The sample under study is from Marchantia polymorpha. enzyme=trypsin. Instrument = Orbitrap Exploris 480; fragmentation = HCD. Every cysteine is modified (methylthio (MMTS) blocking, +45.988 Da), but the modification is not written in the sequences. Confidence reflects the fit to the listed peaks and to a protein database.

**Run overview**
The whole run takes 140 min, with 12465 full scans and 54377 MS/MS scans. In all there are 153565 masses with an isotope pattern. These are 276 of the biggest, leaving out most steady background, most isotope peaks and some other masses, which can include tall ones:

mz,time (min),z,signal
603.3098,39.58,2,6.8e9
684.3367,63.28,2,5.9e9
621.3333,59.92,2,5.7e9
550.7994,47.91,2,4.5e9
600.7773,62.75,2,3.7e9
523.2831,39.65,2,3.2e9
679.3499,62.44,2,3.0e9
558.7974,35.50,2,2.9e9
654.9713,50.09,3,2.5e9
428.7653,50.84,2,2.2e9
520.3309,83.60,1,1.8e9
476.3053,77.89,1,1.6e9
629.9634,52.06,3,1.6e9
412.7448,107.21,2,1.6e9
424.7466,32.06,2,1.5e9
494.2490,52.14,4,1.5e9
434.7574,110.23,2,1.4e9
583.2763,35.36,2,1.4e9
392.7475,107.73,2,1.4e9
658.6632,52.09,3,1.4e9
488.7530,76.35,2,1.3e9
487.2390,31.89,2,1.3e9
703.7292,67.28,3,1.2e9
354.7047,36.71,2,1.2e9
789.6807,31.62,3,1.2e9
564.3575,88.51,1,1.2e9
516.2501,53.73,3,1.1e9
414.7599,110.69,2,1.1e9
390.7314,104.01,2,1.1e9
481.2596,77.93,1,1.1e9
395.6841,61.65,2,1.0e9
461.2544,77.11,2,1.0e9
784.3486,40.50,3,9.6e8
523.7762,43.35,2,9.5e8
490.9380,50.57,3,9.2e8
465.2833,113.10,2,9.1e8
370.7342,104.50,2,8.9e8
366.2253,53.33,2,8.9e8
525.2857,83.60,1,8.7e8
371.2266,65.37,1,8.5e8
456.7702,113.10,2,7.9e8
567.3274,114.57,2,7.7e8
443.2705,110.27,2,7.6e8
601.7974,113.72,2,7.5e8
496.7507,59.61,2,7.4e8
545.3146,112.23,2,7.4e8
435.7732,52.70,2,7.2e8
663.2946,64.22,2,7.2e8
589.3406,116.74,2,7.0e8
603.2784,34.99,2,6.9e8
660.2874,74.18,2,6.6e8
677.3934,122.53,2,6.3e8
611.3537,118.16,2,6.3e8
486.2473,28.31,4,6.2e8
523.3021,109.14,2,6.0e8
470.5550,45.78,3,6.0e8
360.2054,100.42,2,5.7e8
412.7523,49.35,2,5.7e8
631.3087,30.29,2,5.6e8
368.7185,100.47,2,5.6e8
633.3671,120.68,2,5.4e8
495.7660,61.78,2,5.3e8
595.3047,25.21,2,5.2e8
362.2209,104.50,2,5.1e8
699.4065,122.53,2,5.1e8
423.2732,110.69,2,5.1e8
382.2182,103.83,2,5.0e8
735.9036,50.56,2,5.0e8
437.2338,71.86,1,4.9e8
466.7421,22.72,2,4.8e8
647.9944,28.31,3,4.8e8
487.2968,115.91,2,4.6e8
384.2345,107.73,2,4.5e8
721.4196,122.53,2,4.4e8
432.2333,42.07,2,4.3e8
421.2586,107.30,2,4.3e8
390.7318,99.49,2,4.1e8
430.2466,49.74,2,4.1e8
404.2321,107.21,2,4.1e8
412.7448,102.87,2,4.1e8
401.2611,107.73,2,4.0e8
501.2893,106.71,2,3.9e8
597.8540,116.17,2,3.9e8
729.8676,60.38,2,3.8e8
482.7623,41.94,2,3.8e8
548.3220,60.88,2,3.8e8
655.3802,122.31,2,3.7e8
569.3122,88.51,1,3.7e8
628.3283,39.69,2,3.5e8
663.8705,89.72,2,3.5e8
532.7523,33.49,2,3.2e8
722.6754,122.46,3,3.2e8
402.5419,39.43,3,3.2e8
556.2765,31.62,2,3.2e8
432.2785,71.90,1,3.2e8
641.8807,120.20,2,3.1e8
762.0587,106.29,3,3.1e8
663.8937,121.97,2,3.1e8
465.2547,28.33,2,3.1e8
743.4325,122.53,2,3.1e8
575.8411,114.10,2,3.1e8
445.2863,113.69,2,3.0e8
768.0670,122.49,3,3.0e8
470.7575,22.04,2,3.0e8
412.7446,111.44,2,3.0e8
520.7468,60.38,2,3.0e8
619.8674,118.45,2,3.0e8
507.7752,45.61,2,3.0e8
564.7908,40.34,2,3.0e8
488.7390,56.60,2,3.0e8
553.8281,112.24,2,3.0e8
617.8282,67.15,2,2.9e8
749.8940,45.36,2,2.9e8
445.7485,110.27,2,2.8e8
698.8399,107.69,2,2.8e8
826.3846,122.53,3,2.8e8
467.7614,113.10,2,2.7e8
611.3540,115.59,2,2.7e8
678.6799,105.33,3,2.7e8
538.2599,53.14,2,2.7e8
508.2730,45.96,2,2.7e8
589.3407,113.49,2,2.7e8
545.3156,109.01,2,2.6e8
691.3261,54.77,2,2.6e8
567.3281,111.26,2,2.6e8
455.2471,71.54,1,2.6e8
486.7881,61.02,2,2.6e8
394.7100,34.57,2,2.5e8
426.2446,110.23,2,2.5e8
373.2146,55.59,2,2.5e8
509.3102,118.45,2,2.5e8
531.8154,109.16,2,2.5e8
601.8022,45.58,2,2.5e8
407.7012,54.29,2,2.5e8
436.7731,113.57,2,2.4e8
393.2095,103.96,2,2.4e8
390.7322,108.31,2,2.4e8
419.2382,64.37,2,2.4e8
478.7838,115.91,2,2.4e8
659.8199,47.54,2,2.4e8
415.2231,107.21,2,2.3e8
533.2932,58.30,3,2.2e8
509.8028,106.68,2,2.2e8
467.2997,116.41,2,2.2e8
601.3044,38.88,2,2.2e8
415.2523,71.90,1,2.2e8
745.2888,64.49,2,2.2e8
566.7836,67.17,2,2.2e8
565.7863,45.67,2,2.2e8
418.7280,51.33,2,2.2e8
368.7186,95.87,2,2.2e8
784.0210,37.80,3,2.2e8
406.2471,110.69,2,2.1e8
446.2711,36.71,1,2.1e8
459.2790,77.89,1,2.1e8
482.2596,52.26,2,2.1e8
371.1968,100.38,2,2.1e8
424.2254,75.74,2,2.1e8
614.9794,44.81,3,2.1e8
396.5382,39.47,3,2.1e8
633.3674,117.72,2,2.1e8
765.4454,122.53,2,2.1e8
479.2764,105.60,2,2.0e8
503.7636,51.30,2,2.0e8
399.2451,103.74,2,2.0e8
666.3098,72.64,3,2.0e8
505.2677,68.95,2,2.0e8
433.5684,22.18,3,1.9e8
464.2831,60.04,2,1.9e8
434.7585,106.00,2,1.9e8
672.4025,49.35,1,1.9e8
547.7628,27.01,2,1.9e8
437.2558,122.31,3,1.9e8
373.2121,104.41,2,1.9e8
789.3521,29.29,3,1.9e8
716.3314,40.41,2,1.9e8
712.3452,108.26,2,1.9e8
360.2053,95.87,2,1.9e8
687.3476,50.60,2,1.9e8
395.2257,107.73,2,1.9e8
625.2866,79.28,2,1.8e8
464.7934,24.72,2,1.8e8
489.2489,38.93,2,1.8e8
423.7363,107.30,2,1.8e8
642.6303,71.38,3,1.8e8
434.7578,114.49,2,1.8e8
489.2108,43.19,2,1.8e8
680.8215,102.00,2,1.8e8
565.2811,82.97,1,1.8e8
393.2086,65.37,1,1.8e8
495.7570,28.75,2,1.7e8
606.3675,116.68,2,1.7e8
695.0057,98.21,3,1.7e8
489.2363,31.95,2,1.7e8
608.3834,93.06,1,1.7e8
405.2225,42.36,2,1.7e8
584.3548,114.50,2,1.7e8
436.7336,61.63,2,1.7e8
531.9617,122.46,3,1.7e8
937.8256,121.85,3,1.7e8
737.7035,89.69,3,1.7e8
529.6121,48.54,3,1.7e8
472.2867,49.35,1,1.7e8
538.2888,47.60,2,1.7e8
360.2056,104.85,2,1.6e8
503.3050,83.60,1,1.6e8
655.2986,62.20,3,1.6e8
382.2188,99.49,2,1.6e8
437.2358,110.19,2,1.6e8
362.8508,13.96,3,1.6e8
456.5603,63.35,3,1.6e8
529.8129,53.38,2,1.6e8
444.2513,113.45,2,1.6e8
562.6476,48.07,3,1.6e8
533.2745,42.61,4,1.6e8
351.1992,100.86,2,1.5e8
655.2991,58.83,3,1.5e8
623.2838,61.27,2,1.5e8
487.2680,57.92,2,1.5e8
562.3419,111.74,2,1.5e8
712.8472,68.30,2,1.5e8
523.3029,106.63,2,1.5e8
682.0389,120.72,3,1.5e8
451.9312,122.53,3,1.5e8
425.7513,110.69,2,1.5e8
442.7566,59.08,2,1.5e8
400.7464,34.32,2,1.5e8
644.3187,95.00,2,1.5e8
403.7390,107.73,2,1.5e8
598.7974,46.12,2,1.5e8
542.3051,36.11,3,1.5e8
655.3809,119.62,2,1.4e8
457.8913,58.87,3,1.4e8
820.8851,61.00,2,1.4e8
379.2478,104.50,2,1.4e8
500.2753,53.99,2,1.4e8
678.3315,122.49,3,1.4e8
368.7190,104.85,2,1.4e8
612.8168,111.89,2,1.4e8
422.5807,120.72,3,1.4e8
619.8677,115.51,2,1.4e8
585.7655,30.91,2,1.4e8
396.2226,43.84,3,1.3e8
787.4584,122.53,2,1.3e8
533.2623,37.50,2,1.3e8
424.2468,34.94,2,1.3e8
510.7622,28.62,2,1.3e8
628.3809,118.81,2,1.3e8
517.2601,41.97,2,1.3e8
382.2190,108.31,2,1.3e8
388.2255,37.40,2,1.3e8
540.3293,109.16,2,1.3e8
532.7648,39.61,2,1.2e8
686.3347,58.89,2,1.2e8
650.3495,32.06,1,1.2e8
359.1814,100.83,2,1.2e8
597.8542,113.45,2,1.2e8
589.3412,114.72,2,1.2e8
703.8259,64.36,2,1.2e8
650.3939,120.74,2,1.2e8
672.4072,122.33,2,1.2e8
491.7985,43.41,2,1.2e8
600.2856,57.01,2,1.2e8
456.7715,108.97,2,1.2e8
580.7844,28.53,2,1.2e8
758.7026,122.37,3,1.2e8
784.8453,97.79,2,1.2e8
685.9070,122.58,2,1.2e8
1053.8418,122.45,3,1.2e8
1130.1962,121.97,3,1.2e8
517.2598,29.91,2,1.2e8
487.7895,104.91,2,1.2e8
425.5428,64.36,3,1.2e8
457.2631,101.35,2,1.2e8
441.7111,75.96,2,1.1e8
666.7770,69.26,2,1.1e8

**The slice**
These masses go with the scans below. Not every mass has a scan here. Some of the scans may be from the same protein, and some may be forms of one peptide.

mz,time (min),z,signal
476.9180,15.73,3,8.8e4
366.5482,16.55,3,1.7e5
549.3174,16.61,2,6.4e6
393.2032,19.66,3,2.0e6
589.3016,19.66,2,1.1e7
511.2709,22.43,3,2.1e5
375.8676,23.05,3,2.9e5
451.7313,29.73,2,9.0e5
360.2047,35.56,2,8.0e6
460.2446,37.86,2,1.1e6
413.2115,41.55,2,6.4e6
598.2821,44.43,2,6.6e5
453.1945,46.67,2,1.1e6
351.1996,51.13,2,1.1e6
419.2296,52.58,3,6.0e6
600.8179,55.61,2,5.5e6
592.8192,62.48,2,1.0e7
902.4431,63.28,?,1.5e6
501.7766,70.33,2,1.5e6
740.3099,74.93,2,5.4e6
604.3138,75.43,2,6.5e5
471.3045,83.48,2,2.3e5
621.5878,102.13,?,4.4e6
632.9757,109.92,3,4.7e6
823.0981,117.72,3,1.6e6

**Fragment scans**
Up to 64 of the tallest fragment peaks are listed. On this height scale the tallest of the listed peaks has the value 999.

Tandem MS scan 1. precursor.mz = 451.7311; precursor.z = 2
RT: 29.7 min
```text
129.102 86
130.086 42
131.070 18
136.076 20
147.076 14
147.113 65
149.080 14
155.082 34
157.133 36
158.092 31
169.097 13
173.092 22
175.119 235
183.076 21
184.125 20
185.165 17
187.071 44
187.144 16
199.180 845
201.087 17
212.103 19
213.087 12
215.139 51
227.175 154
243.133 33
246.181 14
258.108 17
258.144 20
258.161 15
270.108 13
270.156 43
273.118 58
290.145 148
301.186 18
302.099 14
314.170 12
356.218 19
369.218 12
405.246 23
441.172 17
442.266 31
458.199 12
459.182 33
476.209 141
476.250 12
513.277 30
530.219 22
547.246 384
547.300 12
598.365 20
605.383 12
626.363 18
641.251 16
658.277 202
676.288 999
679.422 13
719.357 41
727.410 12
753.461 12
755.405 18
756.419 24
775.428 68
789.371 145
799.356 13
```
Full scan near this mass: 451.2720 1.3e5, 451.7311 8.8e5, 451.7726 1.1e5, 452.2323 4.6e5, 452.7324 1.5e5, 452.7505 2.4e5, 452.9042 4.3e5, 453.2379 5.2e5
Best match: LIEAGEDR (99%)
Source protein: C2 NT-type domain-containing protein (Mp_4g12160, A0AAF6B926)
Peaks accounted for:
y6: 676.29
a2: 199.18
y5: 547.25
y1: 175.12
y6-H2O: 658.28
b2: 227.18
y2: 290.15
y7: 789.37
y4: 476.21
y2-NH3: 273.12
IE-CO internal: 215.14
GE internal: 187.07
IE internal: 243.13
y4-NH3: 459.18
y1-NH3: 158.09
EA-CO internal: 173.09
y5-NH3: 530.22
EA-H2O internal: 183.08
b3: 356.22
EAG internal: 258.11
EA internal: 201.09
GED internal: 302.10
y4-H2O: 458.20
IEA internal: 314.17

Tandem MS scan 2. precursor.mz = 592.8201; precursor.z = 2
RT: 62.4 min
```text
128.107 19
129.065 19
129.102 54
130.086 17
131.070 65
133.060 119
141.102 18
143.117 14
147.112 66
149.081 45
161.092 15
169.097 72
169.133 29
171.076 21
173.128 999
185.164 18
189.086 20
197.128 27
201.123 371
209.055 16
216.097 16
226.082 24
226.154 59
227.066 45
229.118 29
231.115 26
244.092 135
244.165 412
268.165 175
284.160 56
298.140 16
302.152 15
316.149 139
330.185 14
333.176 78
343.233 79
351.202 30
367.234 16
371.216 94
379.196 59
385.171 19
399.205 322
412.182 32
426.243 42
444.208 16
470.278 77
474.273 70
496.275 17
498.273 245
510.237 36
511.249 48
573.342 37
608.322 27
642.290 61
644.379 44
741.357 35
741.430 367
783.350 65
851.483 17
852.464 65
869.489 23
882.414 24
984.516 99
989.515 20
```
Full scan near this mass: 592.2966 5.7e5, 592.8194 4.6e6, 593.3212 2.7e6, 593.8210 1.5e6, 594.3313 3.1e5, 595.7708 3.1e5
Best match: SLDQPAVMVPK (99%)
Source protein: Uncharacterized protein (AXG93_1054s1230, A0A176WMH4)
Peaks accounted for:
a2: 173.13
y2: 244.17
b2: 201.12
y7: 741.43
PAVM internal: 399.21
PAVMV internal: 498.27
PAV internal: 268.17
b3: 316.15
DQ internal: 244.09
y9: 984.52
y7^2: 371.22
y3: 343.23
PA internal: 169.10
y4: 474.27
y1: 147.11
y8-NH3: 852.46
y2-H2O: 226.15
y1-H2O: 129.10
y6: 644.38
y5: 573.34
DQPA internal: 412.18
LD internal: 229.12
VP-CO internal: 169.13
VP internal: 197.13
VM internal: 231.12
y8: 869.49
PA-CO internal: 141.10
y1-NH3: 130.09
DQ-CO internal: 216.10
b3-H2O: 298.14
b4: 444.21
AVM internal: 302.15
VMV internal: 330.19

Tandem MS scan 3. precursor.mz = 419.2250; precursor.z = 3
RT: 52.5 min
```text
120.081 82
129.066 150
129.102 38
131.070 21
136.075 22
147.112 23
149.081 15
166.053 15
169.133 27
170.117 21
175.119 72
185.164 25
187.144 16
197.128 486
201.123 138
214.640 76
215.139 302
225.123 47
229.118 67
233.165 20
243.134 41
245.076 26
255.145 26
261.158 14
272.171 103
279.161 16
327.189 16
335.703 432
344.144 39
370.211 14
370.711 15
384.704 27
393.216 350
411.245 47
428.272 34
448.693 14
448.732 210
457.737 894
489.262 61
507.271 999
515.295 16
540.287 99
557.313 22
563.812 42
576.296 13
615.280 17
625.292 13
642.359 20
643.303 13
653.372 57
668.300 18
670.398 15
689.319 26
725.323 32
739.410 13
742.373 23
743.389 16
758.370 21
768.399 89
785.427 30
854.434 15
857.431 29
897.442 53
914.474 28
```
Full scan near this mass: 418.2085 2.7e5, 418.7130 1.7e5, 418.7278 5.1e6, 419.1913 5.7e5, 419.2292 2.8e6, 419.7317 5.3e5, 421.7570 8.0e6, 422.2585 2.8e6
Best match: EIVEDLERPR (99%)
Source protein: Uncharacterized protein (AXG93_1054s1230, A0A176WMH4)
Peaks accounted for:
y8^2: 507.27
y7^2: 457.74
y5^2: 335.70
y6^2: 393.22
a2: 215.14
y7-H2O^2: 448.73
VE-CO internal: 201.12
y2: 272.17
y4-NH3: 540.29
y6-NH3: 768.40
y3^2: 214.64
y1: 175.12
VE internal: 229.12
y5-NH3: 653.37
y7-NH3: 897.44
y3-NH3: 411.25
b2-H2O: 225.12
y9^2: 563.81
b2: 243.13
VED internal: 344.14
y3: 428.27
y6: 785.43
y7: 914.47
y6-NH3^2: 384.70
ED internal: 245.08
y2-NH3: 255.15
y4: 557.31
y5-NH3^2: 327.19
y4^2: 279.16
y5: 670.40

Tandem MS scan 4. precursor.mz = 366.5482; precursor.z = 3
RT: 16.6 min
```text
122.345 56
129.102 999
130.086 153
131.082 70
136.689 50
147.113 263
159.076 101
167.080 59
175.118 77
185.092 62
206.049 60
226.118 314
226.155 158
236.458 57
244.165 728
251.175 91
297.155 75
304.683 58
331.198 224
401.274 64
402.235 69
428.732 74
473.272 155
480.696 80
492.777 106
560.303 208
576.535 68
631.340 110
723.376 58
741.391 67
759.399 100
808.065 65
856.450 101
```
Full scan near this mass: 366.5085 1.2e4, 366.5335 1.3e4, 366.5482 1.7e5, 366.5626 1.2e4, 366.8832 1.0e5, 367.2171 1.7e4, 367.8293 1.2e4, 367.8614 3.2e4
Best match: LKPQASAASPK (99%)
Source protein: Uncharacterized protein (AXG93_1054s1230, A0A176WMH4)
Peaks accounted for:
y1-H2O: 129.10
y2: 244.17
PQ internal: 226.12
y1: 147.11
y3: 331.20
y6: 560.30
y2-H2O: 226.16
y5: 473.27
y1-NH3: 130.09
y7: 631.34
y10^2: 492.78
y9: 856.45
AS internal: 159.08
y8: 759.40
PQA internal: 297.16
y9^2: 428.73
AS-CO internal: 131.08
y4: 402.24
y8-H2O: 741.39
SP internal: 185.09
SP-H2O internal: 167.08

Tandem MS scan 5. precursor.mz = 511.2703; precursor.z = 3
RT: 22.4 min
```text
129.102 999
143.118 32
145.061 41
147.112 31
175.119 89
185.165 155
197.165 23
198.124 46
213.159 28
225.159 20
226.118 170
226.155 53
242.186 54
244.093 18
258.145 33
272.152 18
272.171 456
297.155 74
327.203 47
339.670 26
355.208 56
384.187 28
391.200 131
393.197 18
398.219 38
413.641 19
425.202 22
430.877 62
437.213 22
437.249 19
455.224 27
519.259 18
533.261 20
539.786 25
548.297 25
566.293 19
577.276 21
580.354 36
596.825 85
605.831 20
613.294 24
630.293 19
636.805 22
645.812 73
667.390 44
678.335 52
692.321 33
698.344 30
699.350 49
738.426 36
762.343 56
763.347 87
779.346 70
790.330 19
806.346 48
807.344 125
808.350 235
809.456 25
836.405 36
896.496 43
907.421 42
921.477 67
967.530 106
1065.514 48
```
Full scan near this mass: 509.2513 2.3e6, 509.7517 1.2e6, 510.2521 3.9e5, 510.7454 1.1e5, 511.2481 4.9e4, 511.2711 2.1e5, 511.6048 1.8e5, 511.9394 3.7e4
Relative to scan 4, the neutral mass is about 434.17 Da heavier. Shifted by that mass, divided by the ion's charge: that scan's y2 to 678.34 (y5 here), y4 to 836.41 (y7 here), y7 to 1065.51 (y10 here), y9^2 to 645.81 (y12^2 here).
Best match: LKPQASAASPKT[Phospho]PR (99%)
Source protein: Uncharacterized protein (AXG93_1054s1230, A0A176WMH4)
Peaks accounted for:
y2: 272.17
y10-H3PO4: 967.53
y1: 175.12
y12-H3PO4^2: 596.83
PQA internal: 297.16
y12^2: 645.81
y12^3: 430.88
y3-H3PO4: 355.21
b2: 242.19
y5: 678.34
y10: 1065.51
y6-H3PO4: 667.39
y9-H3PO4: 896.50
y5-H3PO4: 580.35
y7: 836.41
y7-H3PO4: 738.43
PQAS internal: 384.19
PQASA internal: 455.22
y5^2: 339.67
y11-H3PO4^2: 548.30
y8-H3PO4: 809.46
y12-H2O^2: 636.81
b2-NH3: 225.16
y10^2: 533.26

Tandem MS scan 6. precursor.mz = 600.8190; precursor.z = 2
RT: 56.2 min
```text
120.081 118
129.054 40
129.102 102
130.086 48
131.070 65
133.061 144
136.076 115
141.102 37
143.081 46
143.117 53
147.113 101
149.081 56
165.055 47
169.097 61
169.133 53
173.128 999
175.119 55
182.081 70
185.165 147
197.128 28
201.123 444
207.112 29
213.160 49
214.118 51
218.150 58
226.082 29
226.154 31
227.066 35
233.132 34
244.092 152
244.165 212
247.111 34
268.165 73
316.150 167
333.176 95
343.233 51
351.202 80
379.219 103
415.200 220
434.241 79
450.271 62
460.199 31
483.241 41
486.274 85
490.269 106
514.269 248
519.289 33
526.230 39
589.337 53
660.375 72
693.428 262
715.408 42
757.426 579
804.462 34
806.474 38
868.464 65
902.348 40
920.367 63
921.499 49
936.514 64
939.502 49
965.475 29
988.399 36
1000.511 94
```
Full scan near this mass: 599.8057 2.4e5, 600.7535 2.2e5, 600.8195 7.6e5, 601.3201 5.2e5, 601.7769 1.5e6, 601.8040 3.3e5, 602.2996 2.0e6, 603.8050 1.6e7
Against scan 2, this peptide measures about 16.00 Da heavier. Recurring here: that scan's b2, b3, y1, y2 and y3. Moved by the same mass, divided by the ion's charge: that scan's y4 to 490.27, y5 to 589.34, y6 to 660.38, y7 to 757.43, y7^2 to 379.22.
Best match: SLDQPAVM[Oxidation]VPK (99%)
Source protein: Uncharacterized protein (AXG93_1054s1230, A0A176WMH4)
Peaks accounted for:
a2: 173.13
y7: 757.43
b2: 201.12
y7-CH4SO: 693.43
PAVM[Oxidation]V internal: 514.27
PAVM[Oxidation] internal: 415.20
y2: 244.17
b3: 316.15
DQ internal: 244.09
y4: 490.27
y7^2: 379.22
y1-H2O: 129.10
y1: 147.11
y9: 1000.51
PAV internal: 268.17
y6: 660.38
y8-NH3: 868.46
y9-CH4SO: 936.51
PA internal: 169.10
VP-CO internal: 169.13
y5: 589.34
y3: 343.23
y1-NH3: 130.09
PA-CO internal: 141.10
VM[Oxidation] internal: 247.11
y2-H2O: 226.15
VP internal: 197.13

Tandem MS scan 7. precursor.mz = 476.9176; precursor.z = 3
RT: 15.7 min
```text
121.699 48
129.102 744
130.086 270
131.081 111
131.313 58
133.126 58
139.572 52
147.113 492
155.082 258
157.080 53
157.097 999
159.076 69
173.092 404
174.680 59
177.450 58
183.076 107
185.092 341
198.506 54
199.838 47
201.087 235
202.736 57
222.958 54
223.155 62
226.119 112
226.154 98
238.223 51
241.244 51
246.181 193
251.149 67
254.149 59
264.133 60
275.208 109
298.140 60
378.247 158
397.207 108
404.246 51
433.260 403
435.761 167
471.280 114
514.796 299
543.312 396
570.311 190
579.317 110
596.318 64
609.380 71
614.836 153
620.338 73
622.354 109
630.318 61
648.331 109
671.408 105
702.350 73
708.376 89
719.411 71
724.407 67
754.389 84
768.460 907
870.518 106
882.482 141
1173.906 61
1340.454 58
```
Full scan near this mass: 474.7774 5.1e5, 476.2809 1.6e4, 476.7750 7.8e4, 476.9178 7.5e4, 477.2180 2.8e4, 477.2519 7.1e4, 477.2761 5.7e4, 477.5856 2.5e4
Best match: EAAESAN[Deamidated]GRAPVKK (98%)
Source protein: UBC core domain-containing protein (AXG93_2865s1030, A0A176W868)
Peaks accounted for:
y1-H2O: 129.10
y1: 147.11
a2: 173.09
y10^2: 514.80
y1-NH3: 130.09
b2: 201.09
y11-H2O^2: 570.31
y8^2: 435.76
y7^2: 378.25
y12^2: 614.84
y9^2: 471.28
y11^2: 579.32
y2: 275.21
b2-H2O: 183.08
y8: 870.52

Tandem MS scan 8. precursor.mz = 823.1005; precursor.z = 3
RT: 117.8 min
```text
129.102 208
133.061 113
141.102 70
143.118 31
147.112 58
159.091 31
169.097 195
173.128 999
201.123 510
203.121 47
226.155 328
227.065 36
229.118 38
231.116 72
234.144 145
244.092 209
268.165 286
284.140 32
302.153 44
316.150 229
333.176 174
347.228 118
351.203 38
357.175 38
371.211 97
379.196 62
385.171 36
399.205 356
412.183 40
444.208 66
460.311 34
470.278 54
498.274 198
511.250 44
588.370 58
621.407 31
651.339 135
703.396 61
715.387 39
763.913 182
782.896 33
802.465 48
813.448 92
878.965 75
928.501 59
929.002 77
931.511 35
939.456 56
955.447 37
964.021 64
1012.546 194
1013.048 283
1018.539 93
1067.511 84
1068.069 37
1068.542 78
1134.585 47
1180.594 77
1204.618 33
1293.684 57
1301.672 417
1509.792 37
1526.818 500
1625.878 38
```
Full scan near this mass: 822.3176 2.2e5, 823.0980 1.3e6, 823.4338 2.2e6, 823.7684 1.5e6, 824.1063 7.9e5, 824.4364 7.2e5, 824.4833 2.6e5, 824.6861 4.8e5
Against scan 2, this peptide measures about 1282.65 Da heavier. Shared peaks include that scan's b2, b3, b4 and y1. Shifted by that mass, divided by the ion's charge: that scan's y2 to 1526.82 (y13 here), y3 to 1625.88 (y14 here), y7^2 to 1012.55 (y18^2 here).
Best match: SLDQPAVMVPKPWSEVDQILSK (99%)
Source protein: Uncharacterized protein (AXG93_1054s1230, A0A176WMH4)
Peaks accounted for:
a2: 173.13
b2: 201.12
y13: 1526.82
y11: 1301.67
PAVM internal: 399.21
PK internal: 226.16
PAV internal: 268.17
y18^2 isotope: 1013.05
b3: 316.15
DQ internal: 244.09
y1-H2O: 129.10
PAVMV internal: 498.27
PA internal: 169.10
y18^2: 1012.55
y13^2: 763.91
y2: 234.14
y11^2: 651.34
y3: 347.23
y9: 1018.54
y14^2: 813.45
y16^2 isotope: 929.00
y15^2: 878.97
VM internal: 231.12
PA-CO internal: 141.10
b4: 444.21
y17^2: 964.02
y6: 703.40
y16^2: 928.50
y5: 588.37
y1: 147.11
y7: 802.47
VM-CO internal: 203.12
AVM internal: 302.15
DQPA internal: 412.18
y12^2: 715.39
y14: 1625.88
LD internal: 229.12
LDQ internal: 357.18
y19-NH3^2: 1068.07
y13-NH3: 1509.79
y8: 931.51
y4: 460.31
y10: 1204.62
PW internal: 284.14
imm(W): 159.09

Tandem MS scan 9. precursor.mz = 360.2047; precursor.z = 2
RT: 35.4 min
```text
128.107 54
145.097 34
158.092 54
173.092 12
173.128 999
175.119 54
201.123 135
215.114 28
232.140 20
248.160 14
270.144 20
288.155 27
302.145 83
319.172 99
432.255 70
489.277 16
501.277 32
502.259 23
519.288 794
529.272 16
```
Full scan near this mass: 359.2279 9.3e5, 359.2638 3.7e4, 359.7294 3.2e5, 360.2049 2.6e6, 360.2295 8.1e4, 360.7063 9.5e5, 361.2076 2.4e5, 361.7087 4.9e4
Best match: SISLSGR (95%)
Source protein: Uncharacterized protein (AXG93_1054s1230, A0A176WMH4)
Peaks accounted for:
a2: 173.13
y5: 519.29
b2: 201.12
y3: 319.17
y3-NH3: 302.15
y4: 432.26
y1: 175.12
y1-NH3: 158.09
y5-H2O: 501.28
y2-NH3: 215.11
b3: 288.16
y5-NH3: 502.26
y2: 232.14
b3-H2O: 270.14

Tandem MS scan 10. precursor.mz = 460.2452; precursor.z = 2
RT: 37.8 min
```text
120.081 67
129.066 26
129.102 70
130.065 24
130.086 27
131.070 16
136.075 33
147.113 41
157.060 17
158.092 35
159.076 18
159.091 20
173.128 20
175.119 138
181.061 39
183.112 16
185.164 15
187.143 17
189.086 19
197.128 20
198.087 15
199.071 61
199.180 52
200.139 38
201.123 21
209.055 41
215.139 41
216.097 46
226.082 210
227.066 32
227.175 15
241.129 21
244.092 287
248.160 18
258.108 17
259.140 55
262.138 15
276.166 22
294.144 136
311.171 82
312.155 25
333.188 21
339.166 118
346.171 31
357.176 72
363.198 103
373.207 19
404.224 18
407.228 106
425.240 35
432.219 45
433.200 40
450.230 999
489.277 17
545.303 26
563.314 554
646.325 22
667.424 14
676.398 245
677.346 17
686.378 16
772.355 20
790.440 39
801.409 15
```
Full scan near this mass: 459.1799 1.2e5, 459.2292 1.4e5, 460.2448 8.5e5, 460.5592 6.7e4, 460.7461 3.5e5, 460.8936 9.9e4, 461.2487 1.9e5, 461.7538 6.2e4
Best match: ENLISSTR (99%)
Source protein: C2 NT-type domain-containing protein (Mp_4g12160, A0AAF6B926)
Peaks accounted for:
y4: 450.23
y5: 563.31
b2: 244.09
y6: 676.40
b2-H2O: 226.08
y1: 175.12
b3-H2O: 339.17
y3: 363.20
b3: 357.18
y2-NH3: 259.14
LI-CO internal: 199.18
a2: 216.10
y4-H2O: 432.22
y4-NH3: 433.20
y7: 790.44
y1-NH3: 158.09
b2-NH3: 227.07
y3-NH3: 346.17
y5-H2O: 545.30
y2: 276.17
IS internal: 201.12
IS-CO internal: 173.13
ST internal: 189.09
IS-H2O internal: 183.11
LI internal: 227.18

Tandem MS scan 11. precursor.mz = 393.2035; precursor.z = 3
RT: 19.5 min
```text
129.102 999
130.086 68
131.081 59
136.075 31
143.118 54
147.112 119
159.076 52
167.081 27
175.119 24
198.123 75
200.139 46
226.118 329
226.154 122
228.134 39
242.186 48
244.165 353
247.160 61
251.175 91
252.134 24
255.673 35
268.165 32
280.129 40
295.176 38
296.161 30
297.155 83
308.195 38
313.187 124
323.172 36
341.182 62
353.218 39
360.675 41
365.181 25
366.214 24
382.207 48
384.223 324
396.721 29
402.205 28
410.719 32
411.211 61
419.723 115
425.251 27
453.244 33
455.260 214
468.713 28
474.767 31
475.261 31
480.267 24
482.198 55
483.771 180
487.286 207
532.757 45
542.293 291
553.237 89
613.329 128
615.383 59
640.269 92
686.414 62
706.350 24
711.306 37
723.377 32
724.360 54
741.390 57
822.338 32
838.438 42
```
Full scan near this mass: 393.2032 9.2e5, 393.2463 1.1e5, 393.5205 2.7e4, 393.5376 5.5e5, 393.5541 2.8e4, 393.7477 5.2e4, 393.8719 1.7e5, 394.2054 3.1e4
Against scan 4, the neutral mass is about 79.97 Da heavier. The peaks in common include that scan's y1 and y2. Shifted by that mass, divided by the ion's charge: scan 4's y4 to 482.20, y5 to 553.24, y6 to 640.27, y7 to 711.31, y9^2 to 468.71.
Best match: LKPQASAAS[Phospho]PK (65%) or none of these (35%)
Source protein: Uncharacterized protein (AXG93_1054s1230, A0A176WMH4), if the peptide is right
Peaks accounted for:
y1-H2O: 129.10
y2: 244.17
PQ internal: 226.12
b8^2: 384.22
y6-H3PO4: 542.29
y5-H3PO4: 455.26
y10-H3PO4^2: 483.77
y7-H3PO4: 613.33
b6^2: 313.19
y2-H2O: 226.15
y1: 147.11
y9-H3PO4^2: 419.72
y6: 640.27
y5: 553.24
PQA internal: 297.16
PQ-CO internal: 198.12
y1-NH3: 130.09
AS-CO internal: 131.08
y8-H3PO4: 741.39
y4: 482.20
AS internal: 159.08
b2: 242.19
y10^2: 532.76
y9-H3PO4: 838.44
y5-H3PO4^2: 228.13
y7: 711.31
y8-NH3: 822.34
y9^2: 468.71
KPQA internal: 425.25

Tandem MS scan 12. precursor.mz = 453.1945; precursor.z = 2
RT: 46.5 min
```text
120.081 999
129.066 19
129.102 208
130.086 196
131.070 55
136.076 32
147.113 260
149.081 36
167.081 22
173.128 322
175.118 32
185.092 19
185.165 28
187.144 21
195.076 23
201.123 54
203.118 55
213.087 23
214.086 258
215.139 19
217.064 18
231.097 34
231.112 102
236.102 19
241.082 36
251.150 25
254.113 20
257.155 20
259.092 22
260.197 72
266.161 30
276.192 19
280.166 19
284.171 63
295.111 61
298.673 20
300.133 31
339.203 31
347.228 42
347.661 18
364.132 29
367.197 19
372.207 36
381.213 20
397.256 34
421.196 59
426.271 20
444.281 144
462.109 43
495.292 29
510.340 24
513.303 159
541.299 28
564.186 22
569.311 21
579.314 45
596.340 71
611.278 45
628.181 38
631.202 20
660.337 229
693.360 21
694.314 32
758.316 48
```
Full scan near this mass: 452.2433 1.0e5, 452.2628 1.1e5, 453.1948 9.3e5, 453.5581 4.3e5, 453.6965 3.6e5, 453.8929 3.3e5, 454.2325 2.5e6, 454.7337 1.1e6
Best match: FM[Oxidation]S[Phospho]PSIK (99%)
Source protein: Uncharacterized protein (AXG93_1054s1230, A0A176WMH4)
Peaks accounted for:
imm(F): 120.08
SI-CO internal: 173.13
y1: 147.11
y6-H3PO4: 660.34
y1-H2O: 129.10
y1-NH3: 130.09
y5-H3PO4: 513.30
y4: 444.28
b2-CH4SO: 231.11
y2: 260.20
b2: 295.11
precursor-CH4SO^2: 421.20
SI internal: 201.12
y6: 758.32
y5: 611.28
b3: 462.11
y3: 347.23
b5-H2O: 628.18
y6-CH4SO: 694.31
b3-H3PO4: 364.13
PS-H2O internal: 167.08
y5-H3PO4^2: 257.16
y4-H2O: 426.27
PS internal: 185.09

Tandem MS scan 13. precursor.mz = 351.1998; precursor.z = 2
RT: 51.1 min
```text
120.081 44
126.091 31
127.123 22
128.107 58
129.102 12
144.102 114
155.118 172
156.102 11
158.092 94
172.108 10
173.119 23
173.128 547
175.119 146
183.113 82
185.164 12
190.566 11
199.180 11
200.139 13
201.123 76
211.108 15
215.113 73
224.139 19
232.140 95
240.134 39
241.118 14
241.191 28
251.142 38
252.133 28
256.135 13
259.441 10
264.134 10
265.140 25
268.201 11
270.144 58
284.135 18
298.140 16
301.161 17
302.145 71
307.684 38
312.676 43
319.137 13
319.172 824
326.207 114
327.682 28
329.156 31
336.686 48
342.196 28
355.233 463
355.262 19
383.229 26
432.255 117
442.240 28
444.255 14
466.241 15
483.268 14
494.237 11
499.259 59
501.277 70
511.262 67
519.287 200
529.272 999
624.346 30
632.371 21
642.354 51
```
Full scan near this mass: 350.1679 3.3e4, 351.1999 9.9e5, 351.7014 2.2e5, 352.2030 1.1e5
Relative to scan 9, this peptide measures about 18.01 Da lighter. Recurring here: that scan's y1, y2, y3, y4 and y5. Moved by the same mass: that scan's b2 to 183.11, b3 to 270.14.
Best match: S[Dehydrated]ISLSGR (65%) or SIS[Dehydrated]LSGR (25%)
Positional isomers that this scan does not fully resolve.
Source protein: Uncharacterized protein (AXG93_1054s1230, A0A176WMH4)
Peaks accounted for (best match):
y3: 319.17
IS-CO internal: 173.13
a4: 355.23
y5: 519.29
a2: 155.12
y1: 175.12
y4: 432.26
y2: 232.14
y1-NH3: 158.09
b2: 183.11
IS internal: 201.12
y2-NH3: 215.11
y3-NH3: 302.15
y5-H2O: 501.28
b3: 270.14
y6-H2O^2: 307.68
y5-H2O^2: 251.14
b3-H2O: 252.13
precursor-H2O^2: 342.20
b4: 383.23
y6: 632.37
y3-H2O: 301.16

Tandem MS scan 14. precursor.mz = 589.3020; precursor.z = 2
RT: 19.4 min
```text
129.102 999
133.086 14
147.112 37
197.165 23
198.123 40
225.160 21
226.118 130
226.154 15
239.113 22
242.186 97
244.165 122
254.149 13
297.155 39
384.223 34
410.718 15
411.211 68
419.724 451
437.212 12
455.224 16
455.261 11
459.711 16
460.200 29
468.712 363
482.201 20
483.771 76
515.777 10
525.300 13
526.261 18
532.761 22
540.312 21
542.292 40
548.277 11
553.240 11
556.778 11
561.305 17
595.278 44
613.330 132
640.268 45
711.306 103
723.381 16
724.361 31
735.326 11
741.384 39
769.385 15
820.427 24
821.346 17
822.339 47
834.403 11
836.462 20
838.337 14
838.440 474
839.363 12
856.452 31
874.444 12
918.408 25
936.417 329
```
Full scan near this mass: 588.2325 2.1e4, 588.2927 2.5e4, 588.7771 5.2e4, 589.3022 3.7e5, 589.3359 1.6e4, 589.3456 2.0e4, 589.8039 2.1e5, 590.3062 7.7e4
Relative to scan 4, this peptide measures about 79.97 Da heavier. Shared peaks include scan 4's y1 and y2. Moved by the same mass: that scan's y4 to 482.20, y5 to 553.24, y6 to 640.27, y7 to 711.31, y8 to 839.36.
Best match: LKPQASAAS[Phospho]PK (90%)
Source protein: Uncharacterized protein (AXG93_1054s1230, A0A176WMH4)
Peaks accounted for:
y1-H2O: 129.10
y9-H3PO4: 838.44
y9-H3PO4^2: 419.72
y9^2: 468.71
y9: 936.42
y7-H3PO4: 613.33
PQ internal: 226.12
y2: 244.17
y7: 711.31
b2: 242.19
y10-H3PO4^2: 483.77
y8-NH3: 822.34
y6: 640.27
PQ-CO internal: 198.12
y6-H3PO4: 542.29
PQA internal: 297.16
y8-H3PO4: 741.38
y1: 147.11
b8^2: 384.22
y9-NH3^2: 460.20
y9-H2O: 918.41
y10^2: 532.76
b2-NH3: 225.16
precursor-H3PO4^2: 540.31
b9-H3PO4: 836.46
y4: 482.20
PQASAA internal: 526.26
y8-H2O: 821.35
y9-H2O^2: 459.71
PQASA internal: 455.22
y2-H2O: 226.15
y8: 839.36
y5: 553.24
y5-H3PO4: 455.26

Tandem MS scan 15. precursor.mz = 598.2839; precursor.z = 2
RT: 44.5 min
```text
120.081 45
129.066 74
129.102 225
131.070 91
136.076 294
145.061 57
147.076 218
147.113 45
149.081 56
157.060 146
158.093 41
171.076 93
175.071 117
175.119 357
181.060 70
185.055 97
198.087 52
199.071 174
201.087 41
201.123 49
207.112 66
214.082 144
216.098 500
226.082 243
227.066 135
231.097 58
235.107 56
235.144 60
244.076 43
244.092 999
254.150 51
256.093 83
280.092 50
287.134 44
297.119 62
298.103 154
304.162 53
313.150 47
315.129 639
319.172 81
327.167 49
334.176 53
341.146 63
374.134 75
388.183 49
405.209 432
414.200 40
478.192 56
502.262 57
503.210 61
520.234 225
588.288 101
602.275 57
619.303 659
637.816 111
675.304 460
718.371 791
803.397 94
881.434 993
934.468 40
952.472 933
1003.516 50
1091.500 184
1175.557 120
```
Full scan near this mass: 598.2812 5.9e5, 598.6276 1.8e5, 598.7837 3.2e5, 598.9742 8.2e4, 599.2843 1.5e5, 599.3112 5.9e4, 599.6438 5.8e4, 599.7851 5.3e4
Best match: NEAYVVDTER (99%)
Source protein: C2 NT-type domain-containing protein (Mp_4g12160, A0AAF6B926)
Peaks accounted for:
b2: 244.09
y7: 881.43
y8: 952.47
y6: 718.37
y5: 619.30
b3: 315.13
a2: 216.10
y3: 405.21
y1: 175.12
imm(Y): 136.08
b2-H2O: 226.08
y4: 520.23
b3-NH3: 298.10
b2-NH3: 227.07
AY-CO internal: 207.11
b3-H2O: 297.12
y4-NH3: 503.21
TE internal: 231.10
y5-NH3: 602.28
b4: 478.19
AY internal: 235.11
y2: 304.16
AYV internal: 334.18
y3-NH3: 388.18
a3: 287.13
y1-NH3: 158.09
EA internal: 201.09
y8-H2O: 934.47
Probably co-isolated: SSGSSLVGDSIKPGSDGSR, charge 3, m/z 598.29; its peaks: b2 175.07, y3 319.17, y7 675.30, y8 803.40, y10 1003.52, y12 1175.56

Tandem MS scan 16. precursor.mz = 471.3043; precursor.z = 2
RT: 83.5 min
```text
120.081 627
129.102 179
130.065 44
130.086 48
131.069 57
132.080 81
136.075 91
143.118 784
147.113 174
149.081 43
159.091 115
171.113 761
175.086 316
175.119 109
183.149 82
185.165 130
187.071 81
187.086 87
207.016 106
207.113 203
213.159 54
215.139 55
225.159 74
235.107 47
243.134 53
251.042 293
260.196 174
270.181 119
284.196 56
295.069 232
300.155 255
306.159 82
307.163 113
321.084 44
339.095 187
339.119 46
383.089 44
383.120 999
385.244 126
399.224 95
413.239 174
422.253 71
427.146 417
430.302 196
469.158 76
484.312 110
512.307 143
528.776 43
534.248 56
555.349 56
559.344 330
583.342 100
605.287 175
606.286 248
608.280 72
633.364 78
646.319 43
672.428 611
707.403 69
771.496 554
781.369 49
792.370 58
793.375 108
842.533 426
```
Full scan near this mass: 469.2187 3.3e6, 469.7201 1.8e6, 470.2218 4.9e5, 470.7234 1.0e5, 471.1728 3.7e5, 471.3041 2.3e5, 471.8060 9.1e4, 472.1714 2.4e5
Best match: VAVLEGLIK (99%)
Source protein: C2 NT-type domain-containing protein (Mp_4g12160, A0AAF6B926)
Peaks accounted for:
a2: 143.12
b2: 171.11
y6: 672.43
y7: 771.50
y8: 842.53
y5: 559.34
LEG internal: 300.16
y4: 430.30
y1-H2O: 129.10
AVLE internal: 413.24
y1: 147.11
y2: 260.20
b5: 512.31
b3: 270.18
a5: 484.31
VLEG internal: 399.22
AVL internal: 284.20
y1-NH3: 130.09

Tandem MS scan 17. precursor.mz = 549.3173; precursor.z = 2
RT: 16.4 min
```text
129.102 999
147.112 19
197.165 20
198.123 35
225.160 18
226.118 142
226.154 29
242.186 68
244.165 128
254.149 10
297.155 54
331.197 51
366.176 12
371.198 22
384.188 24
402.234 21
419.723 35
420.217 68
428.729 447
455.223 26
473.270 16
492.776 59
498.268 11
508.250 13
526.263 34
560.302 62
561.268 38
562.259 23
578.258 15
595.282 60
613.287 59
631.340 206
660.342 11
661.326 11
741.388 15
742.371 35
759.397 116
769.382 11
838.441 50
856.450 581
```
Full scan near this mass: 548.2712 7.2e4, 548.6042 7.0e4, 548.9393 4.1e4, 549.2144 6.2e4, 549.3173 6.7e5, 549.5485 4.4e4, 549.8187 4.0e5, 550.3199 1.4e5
The same neutral mass as scan 4, in a different charge state and at about the same time. Shared peaks include scan 4's y4, y5, y6, y7, y8, y9, y9^2 and y10^2.
Best match: LKPQASAASPK (99%)
Source protein: Uncharacterized protein (AXG93_1054s1230, A0A176WMH4)
Peaks accounted for:
y1-H2O: 129.10
y9: 856.45
y9^2: 428.73
y7: 631.34
PQ internal: 226.12
y2: 244.17
y8: 759.40
b2: 242.19
y9-NH3^2: 420.22
y6: 560.30
y10^2: 492.78
PQA internal: 297.16
y3: 331.20
y9-H2O: 838.44
PQ-CO internal: 198.12
y8-NH3: 742.37
y9-H2O^2: 419.72
PQASAA internal: 526.26
y2-H2O: 226.15
PQASA internal: 455.22
PQAS internal: 384.19
y8-H2O^2: 371.20
y4: 402.23
y1: 147.11
b2-NH3: 225.16
y5: 473.27
y8-H2O: 741.39

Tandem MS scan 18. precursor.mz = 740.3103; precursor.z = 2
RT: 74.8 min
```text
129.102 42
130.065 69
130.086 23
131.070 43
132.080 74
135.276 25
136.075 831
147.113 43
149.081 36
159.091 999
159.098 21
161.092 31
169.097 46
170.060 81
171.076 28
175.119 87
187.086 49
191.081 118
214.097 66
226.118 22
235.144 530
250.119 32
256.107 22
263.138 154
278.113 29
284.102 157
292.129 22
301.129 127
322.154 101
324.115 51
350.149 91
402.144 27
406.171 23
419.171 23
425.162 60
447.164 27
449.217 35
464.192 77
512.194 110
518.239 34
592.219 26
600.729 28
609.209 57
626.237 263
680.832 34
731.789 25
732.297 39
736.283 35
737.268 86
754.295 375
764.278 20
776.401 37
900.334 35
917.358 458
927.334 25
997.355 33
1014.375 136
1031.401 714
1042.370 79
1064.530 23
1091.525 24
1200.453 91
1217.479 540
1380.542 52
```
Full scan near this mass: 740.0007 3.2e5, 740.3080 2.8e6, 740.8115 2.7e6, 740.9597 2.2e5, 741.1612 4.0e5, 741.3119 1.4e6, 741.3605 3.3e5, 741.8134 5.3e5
Best match: unassigned

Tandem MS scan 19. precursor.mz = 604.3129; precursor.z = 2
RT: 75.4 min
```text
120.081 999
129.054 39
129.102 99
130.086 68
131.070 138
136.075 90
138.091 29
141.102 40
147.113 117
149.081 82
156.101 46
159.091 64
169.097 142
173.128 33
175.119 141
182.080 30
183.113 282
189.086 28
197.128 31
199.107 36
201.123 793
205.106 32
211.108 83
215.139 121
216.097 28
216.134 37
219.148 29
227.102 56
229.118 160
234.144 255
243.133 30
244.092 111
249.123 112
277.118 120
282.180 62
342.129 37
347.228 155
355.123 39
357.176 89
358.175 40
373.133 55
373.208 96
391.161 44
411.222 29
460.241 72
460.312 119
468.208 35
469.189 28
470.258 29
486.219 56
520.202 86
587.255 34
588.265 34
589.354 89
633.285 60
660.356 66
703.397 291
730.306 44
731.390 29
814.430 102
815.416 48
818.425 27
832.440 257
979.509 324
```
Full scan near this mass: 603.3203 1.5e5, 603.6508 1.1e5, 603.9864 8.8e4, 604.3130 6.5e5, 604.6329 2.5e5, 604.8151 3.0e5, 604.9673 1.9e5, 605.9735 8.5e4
Best match: EVFENELLSK (99%)
Source protein: C2 NT-type domain-containing protein (Mp_4g12160, A0AAF6B926)
Peaks accounted for:
imm(F): 120.08
a2: 201.12
y8: 979.51
y6: 703.40
y7: 832.44
y2: 234.14
b2: 229.12
y3: 347.23
EL-CO internal: 215.14
FE internal: 277.12
y4: 460.31
y1: 147.11
FE-CO internal: 249.12
EN internal: 244.09
y7-H2O: 814.43
y1-H2O: 129.10
NEL internal: 357.18
y5: 589.35
FENE internal: 520.20
b2-H2O: 211.11
y1-NH3: 130.09
ENEL internal: 486.22
ENE internal: 373.13
y7-NH3: 815.42
FEN internal: 391.16
b6-H2O: 730.31
b3-H2O: 358.18
ENE-H2O internal: 355.12
y2-H2O: 216.13
EL internal: 243.13
NELL internal: 470.26
EN-CO internal: 216.10

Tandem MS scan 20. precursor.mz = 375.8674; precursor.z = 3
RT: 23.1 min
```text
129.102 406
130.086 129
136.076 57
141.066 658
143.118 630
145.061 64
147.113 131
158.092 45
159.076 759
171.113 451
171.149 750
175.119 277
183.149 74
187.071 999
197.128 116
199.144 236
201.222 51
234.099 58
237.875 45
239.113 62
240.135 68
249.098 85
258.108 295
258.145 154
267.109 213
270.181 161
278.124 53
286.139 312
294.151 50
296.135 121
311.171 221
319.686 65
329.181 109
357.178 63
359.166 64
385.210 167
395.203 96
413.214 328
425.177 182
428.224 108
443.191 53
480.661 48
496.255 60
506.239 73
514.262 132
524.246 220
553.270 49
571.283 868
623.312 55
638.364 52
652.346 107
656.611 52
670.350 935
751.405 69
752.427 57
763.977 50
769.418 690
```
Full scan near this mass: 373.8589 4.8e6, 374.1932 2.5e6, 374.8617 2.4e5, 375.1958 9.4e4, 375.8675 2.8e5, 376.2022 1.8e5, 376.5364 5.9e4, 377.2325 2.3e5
Best match: ADAVVVGTHEK (99%)
Source protein: UspA domain-containing protein (AXG93_702s1030, A0A176W8X8)
Peaks accounted for:
b2: 187.07
y6: 670.35
y5: 571.28
a2: 159.08
VV-CO internal: 171.15
y7: 769.42
AV-CO internal: 143.12
AV internal: 171.11
y1-H2O: 129.10
y3: 413.21
DAV internal: 286.14
b3: 258.11
VV internal: 199.14
HE internal: 267.11
GTHE internal: 425.18
y7^2: 385.21
AVV internal: 270.18
y2-H2O: 258.15
y4: 514.26
y1: 147.11
y1-NH3: 130.09
GTH internal: 296.14
a4: 329.18
y6-H2O: 652.35
y3-H2O: 395.20
HE-H2O internal: 249.10
y7-H2O: 751.41
b4: 357.18
TH internal: 239.11
y4-H2O: 496.26
GTH-H2O internal: 278.12
y5-H2O: 553.27

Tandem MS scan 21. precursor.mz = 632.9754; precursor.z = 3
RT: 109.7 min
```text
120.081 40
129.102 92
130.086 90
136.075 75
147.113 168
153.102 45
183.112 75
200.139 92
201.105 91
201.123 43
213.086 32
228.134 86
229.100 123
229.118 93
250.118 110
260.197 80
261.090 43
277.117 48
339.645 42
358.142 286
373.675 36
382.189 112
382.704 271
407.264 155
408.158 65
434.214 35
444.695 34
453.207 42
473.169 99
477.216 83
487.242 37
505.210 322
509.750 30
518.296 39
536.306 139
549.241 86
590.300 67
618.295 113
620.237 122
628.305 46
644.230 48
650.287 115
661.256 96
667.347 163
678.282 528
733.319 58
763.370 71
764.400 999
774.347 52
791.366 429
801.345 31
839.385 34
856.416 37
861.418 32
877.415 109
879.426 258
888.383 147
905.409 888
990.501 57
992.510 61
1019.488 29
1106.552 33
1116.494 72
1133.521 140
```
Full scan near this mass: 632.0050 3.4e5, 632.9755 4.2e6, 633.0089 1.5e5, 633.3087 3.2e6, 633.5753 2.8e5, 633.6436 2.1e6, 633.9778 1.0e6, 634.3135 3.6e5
Best match: NYRDELNIDPMEFIK (99%)
Source protein: Uncharacterized protein (AXG93_1054s1230, A0A176WMH4)
Peaks accounted for:
y6: 764.40
b7: 905.41
b5: 678.28
b6: 791.37
PMEF internal: 505.21
PME internal: 358.14
y6^2: 382.70
y7: 879.43
y1: 147.11
y5: 667.35
y3: 407.26
b7-NH3: 888.38
b9: 1133.52
y4: 536.31
PM internal: 229.10
a5: 650.29
PMEFI internal: 618.30
a2: 250.12
a7: 877.42
DPME internal: 473.17
b5-NH3: 661.26
ID internal: 229.12
y1-H2O: 129.10
LN-CO internal: 200.14
PM-CO internal: 201.11
y1-NH3: 130.09
b4: 549.24
LN internal: 228.13
y2: 260.20
imm(Y): 136.08
b9-NH3: 1116.49
a6: 763.37
MEF internal: 408.16
y8: 992.51
b6-NH3: 774.35
EF internal: 277.12
b2-NH3: 261.09
ID-CO internal: 201.12
b5^2: 339.65
b7^2: 453.21
imm(F): 120.08
y4-H2O: 518.30
b3: 434.21
b7-NH3^2: 444.70
y9: 1106.55
DP internal: 213.09
y7-H2O: 861.42
b8^2: 509.75

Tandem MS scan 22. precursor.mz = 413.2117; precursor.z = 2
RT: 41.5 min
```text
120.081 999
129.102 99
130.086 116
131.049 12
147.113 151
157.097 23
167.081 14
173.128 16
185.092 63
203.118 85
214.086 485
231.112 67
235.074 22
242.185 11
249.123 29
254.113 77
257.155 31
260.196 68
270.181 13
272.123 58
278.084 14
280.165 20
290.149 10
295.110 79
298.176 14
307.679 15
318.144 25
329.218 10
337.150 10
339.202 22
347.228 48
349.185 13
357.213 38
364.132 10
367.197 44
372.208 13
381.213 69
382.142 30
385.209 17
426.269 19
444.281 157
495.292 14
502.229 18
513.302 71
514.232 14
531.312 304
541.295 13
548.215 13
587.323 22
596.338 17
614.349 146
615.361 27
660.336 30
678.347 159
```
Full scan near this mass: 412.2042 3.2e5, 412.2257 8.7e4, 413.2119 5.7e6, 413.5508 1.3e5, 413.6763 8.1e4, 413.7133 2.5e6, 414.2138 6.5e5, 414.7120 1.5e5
Against scan 12, the neutral mass is about 79.97 Da lighter. Recurring here: scan 12's b2, y1, y2, y3 and y4. Moved by the same mass: that scan's b3 to 382.14, y5 to 531.31, y6 to 678.35.
Best match: FM[Oxidation]SPSIK (99%)
Source protein: Uncharacterized protein (AXG93_1054s1230, A0A176WMH4)
Peaks accounted for:
imm(F): 120.08
y5: 531.31
y6: 678.35
y4: 444.28
y1: 147.11
y6-CH4SO: 614.35
y1-NH3: 130.09
y1-H2O: 129.10
b2: 295.11
SPS-H2O internal: 254.11
y5-H2O: 513.30
precursor-CH4SO^2: 381.21
y2: 260.20
b2-CH4SO: 231.11
SP internal: 185.09
SPS internal: 272.12
y3: 347.23
y5-H2O^2: 257.16
b3: 382.14
y6-H2O: 660.34
b3-CH4SO: 318.14
SP-CO internal: 157.10
M[Oxidation]S internal: 235.07
PSI-H2O internal: 280.17
y4-H2O: 426.27
b5-CH4SO: 502.23
SPSI internal: 385.21
PSI internal: 298.18
SP-H2O internal: 167.08
b5-H2O: 548.22
y2-H2O: 242.19
y3-H2O: 329.22
b3-H2O: 364.13

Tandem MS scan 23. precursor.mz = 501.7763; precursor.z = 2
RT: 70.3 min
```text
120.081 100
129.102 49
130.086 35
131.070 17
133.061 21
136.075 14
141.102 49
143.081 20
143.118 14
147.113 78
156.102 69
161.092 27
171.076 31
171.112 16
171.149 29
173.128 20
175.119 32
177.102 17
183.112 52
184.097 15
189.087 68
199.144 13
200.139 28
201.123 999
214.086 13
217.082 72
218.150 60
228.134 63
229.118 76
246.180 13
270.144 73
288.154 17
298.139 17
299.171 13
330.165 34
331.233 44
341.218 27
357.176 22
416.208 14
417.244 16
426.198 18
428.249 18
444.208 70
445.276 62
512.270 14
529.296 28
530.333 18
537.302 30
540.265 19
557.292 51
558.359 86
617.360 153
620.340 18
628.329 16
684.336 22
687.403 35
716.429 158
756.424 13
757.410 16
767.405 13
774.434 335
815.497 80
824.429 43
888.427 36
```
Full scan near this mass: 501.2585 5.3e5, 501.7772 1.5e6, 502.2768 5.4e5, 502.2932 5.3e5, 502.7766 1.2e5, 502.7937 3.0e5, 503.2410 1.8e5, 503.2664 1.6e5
Best match: DISELNLAK (99%)
Source protein: UBC core domain-containing protein (AXG93_2865s1030, A0A176W868)
Peaks accounted for:
a2: 201.12
y7: 774.43
y5: 558.36
y1: 147.11
b2: 229.12
SE internal: 217.08
SELN internal: 444.21
LN internal: 228.13
y4: 445.28
y2: 218.15
y1-H2O: 129.10
y3: 331.23
y1-NH3: 130.09
y6: 687.40
ISE internal: 330.17
y2-H2O: 200.14
LNL internal: 341.22
ELN internal: 357.18
b5-H2O: 540.27
y4-NH3: 428.25
b3-H2O: 298.14
a3: 288.15
y7-NH3: 757.41
NLA internal: 299.17
y7-H2O: 756.42
Probably co-isolated: STVVSLLER, charge 2, m/z 502.29; its peaks: y1 175.12, b2 189.09, y3 417.24, y4 530.33, y5 617.36, y6 716.43, y7 815.50

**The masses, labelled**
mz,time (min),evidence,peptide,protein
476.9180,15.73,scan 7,EAAESAN[Deamidated]GRAPVKK,UBC core domain-containing protein (A0A176W868)
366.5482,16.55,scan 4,LKPQASAASPK,Uncharacterized protein (A0A176WMH4)
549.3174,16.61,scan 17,LKPQASAASPK,Uncharacterized protein (A0A176WMH4)
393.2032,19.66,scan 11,LKPQASAAS[Phospho]PK (uncertain),"Uncharacterized protein (A0A176WMH4), if the peptide is right"
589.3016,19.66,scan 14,LKPQASAAS[Phospho]PK,Uncharacterized protein (A0A176WMH4)
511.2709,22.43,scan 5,LKPQASAASPKT[Phospho]PR,Uncharacterized protein (A0A176WMH4)
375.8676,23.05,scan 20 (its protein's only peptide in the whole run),ADAVVVGTHEK,UspA domain-containing protein (A0A176W8X8) (rests on one peptide)
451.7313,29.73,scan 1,LIEAGEDR,C2 NT-type domain-containing protein (A0AAF6B926)
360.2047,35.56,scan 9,SISLSGR,Uncharacterized protein (A0A176WMH4)
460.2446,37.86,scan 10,ENLISSTR,C2 NT-type domain-containing protein (A0AAF6B926)
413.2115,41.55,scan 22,FM[Oxidation]SPSIK,Uncharacterized protein (A0A176WMH4)
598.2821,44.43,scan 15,NEAYVVDTER,C2 NT-type domain-containing protein (A0AAF6B926)
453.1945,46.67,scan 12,FM[Oxidation]S[Phospho]PSIK,Uncharacterized protein (A0A176WMH4)
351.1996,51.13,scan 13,S[Dehydrated]ISLSGR (site uncertain),Uncharacterized protein (A0A176WMH4)
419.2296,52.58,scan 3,EIVEDLERPR,Uncharacterized protein (A0A176WMH4)
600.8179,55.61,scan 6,SLDQPAVM[Oxidation]VPK,Uncharacterized protein (A0A176WMH4)
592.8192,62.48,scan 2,SLDQPAVMVPK,Uncharacterized protein (A0A176WMH4)
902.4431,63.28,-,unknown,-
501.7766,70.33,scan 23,DISELNLAK,UBC core domain-containing protein (A0A176W868)
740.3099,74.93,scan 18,unknown,-
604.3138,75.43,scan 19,EVFENELLSK,C2 NT-type domain-containing protein (A0AAF6B926)
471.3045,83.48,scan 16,VAVLEGLIK,C2 NT-type domain-containing protein (A0AAF6B926)
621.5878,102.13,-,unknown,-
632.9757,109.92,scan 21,NYRDELNIDPMEFIK,Uncharacterized protein (A0A176WMH4)
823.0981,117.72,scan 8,SLDQPAVMVPKPWSEVDQILSK,Uncharacterized protein (A0A176WMH4)

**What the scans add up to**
- Scans 1, 10, 15, 16 and 19: 5 peptides of C2 NT-type domain-containing protein (Mp_4g12160, A0AAF6B926). These scans cover residues 563-570, 614-623, 805-814, 865-872 and 947-955 of its 1175 residues.
- Scans 2, 3, 4, 5, 6, 8, 9, 12, 13, 14, 17, 21 and 22: 8 peptides of Uncharacterized protein (AXG93_1054s1230, A0A176WMH4). These scans cover residues 42-51, 74-116 and 150-171 of its 320 residues. Scan 11 may belong here too.
- Scans 7 and 23: 2 peptides of UBC core domain-containing protein (AXG93_2865s1030, A0A176W868). These scans cover residues 13-26 and 37-45 of its 73 residues.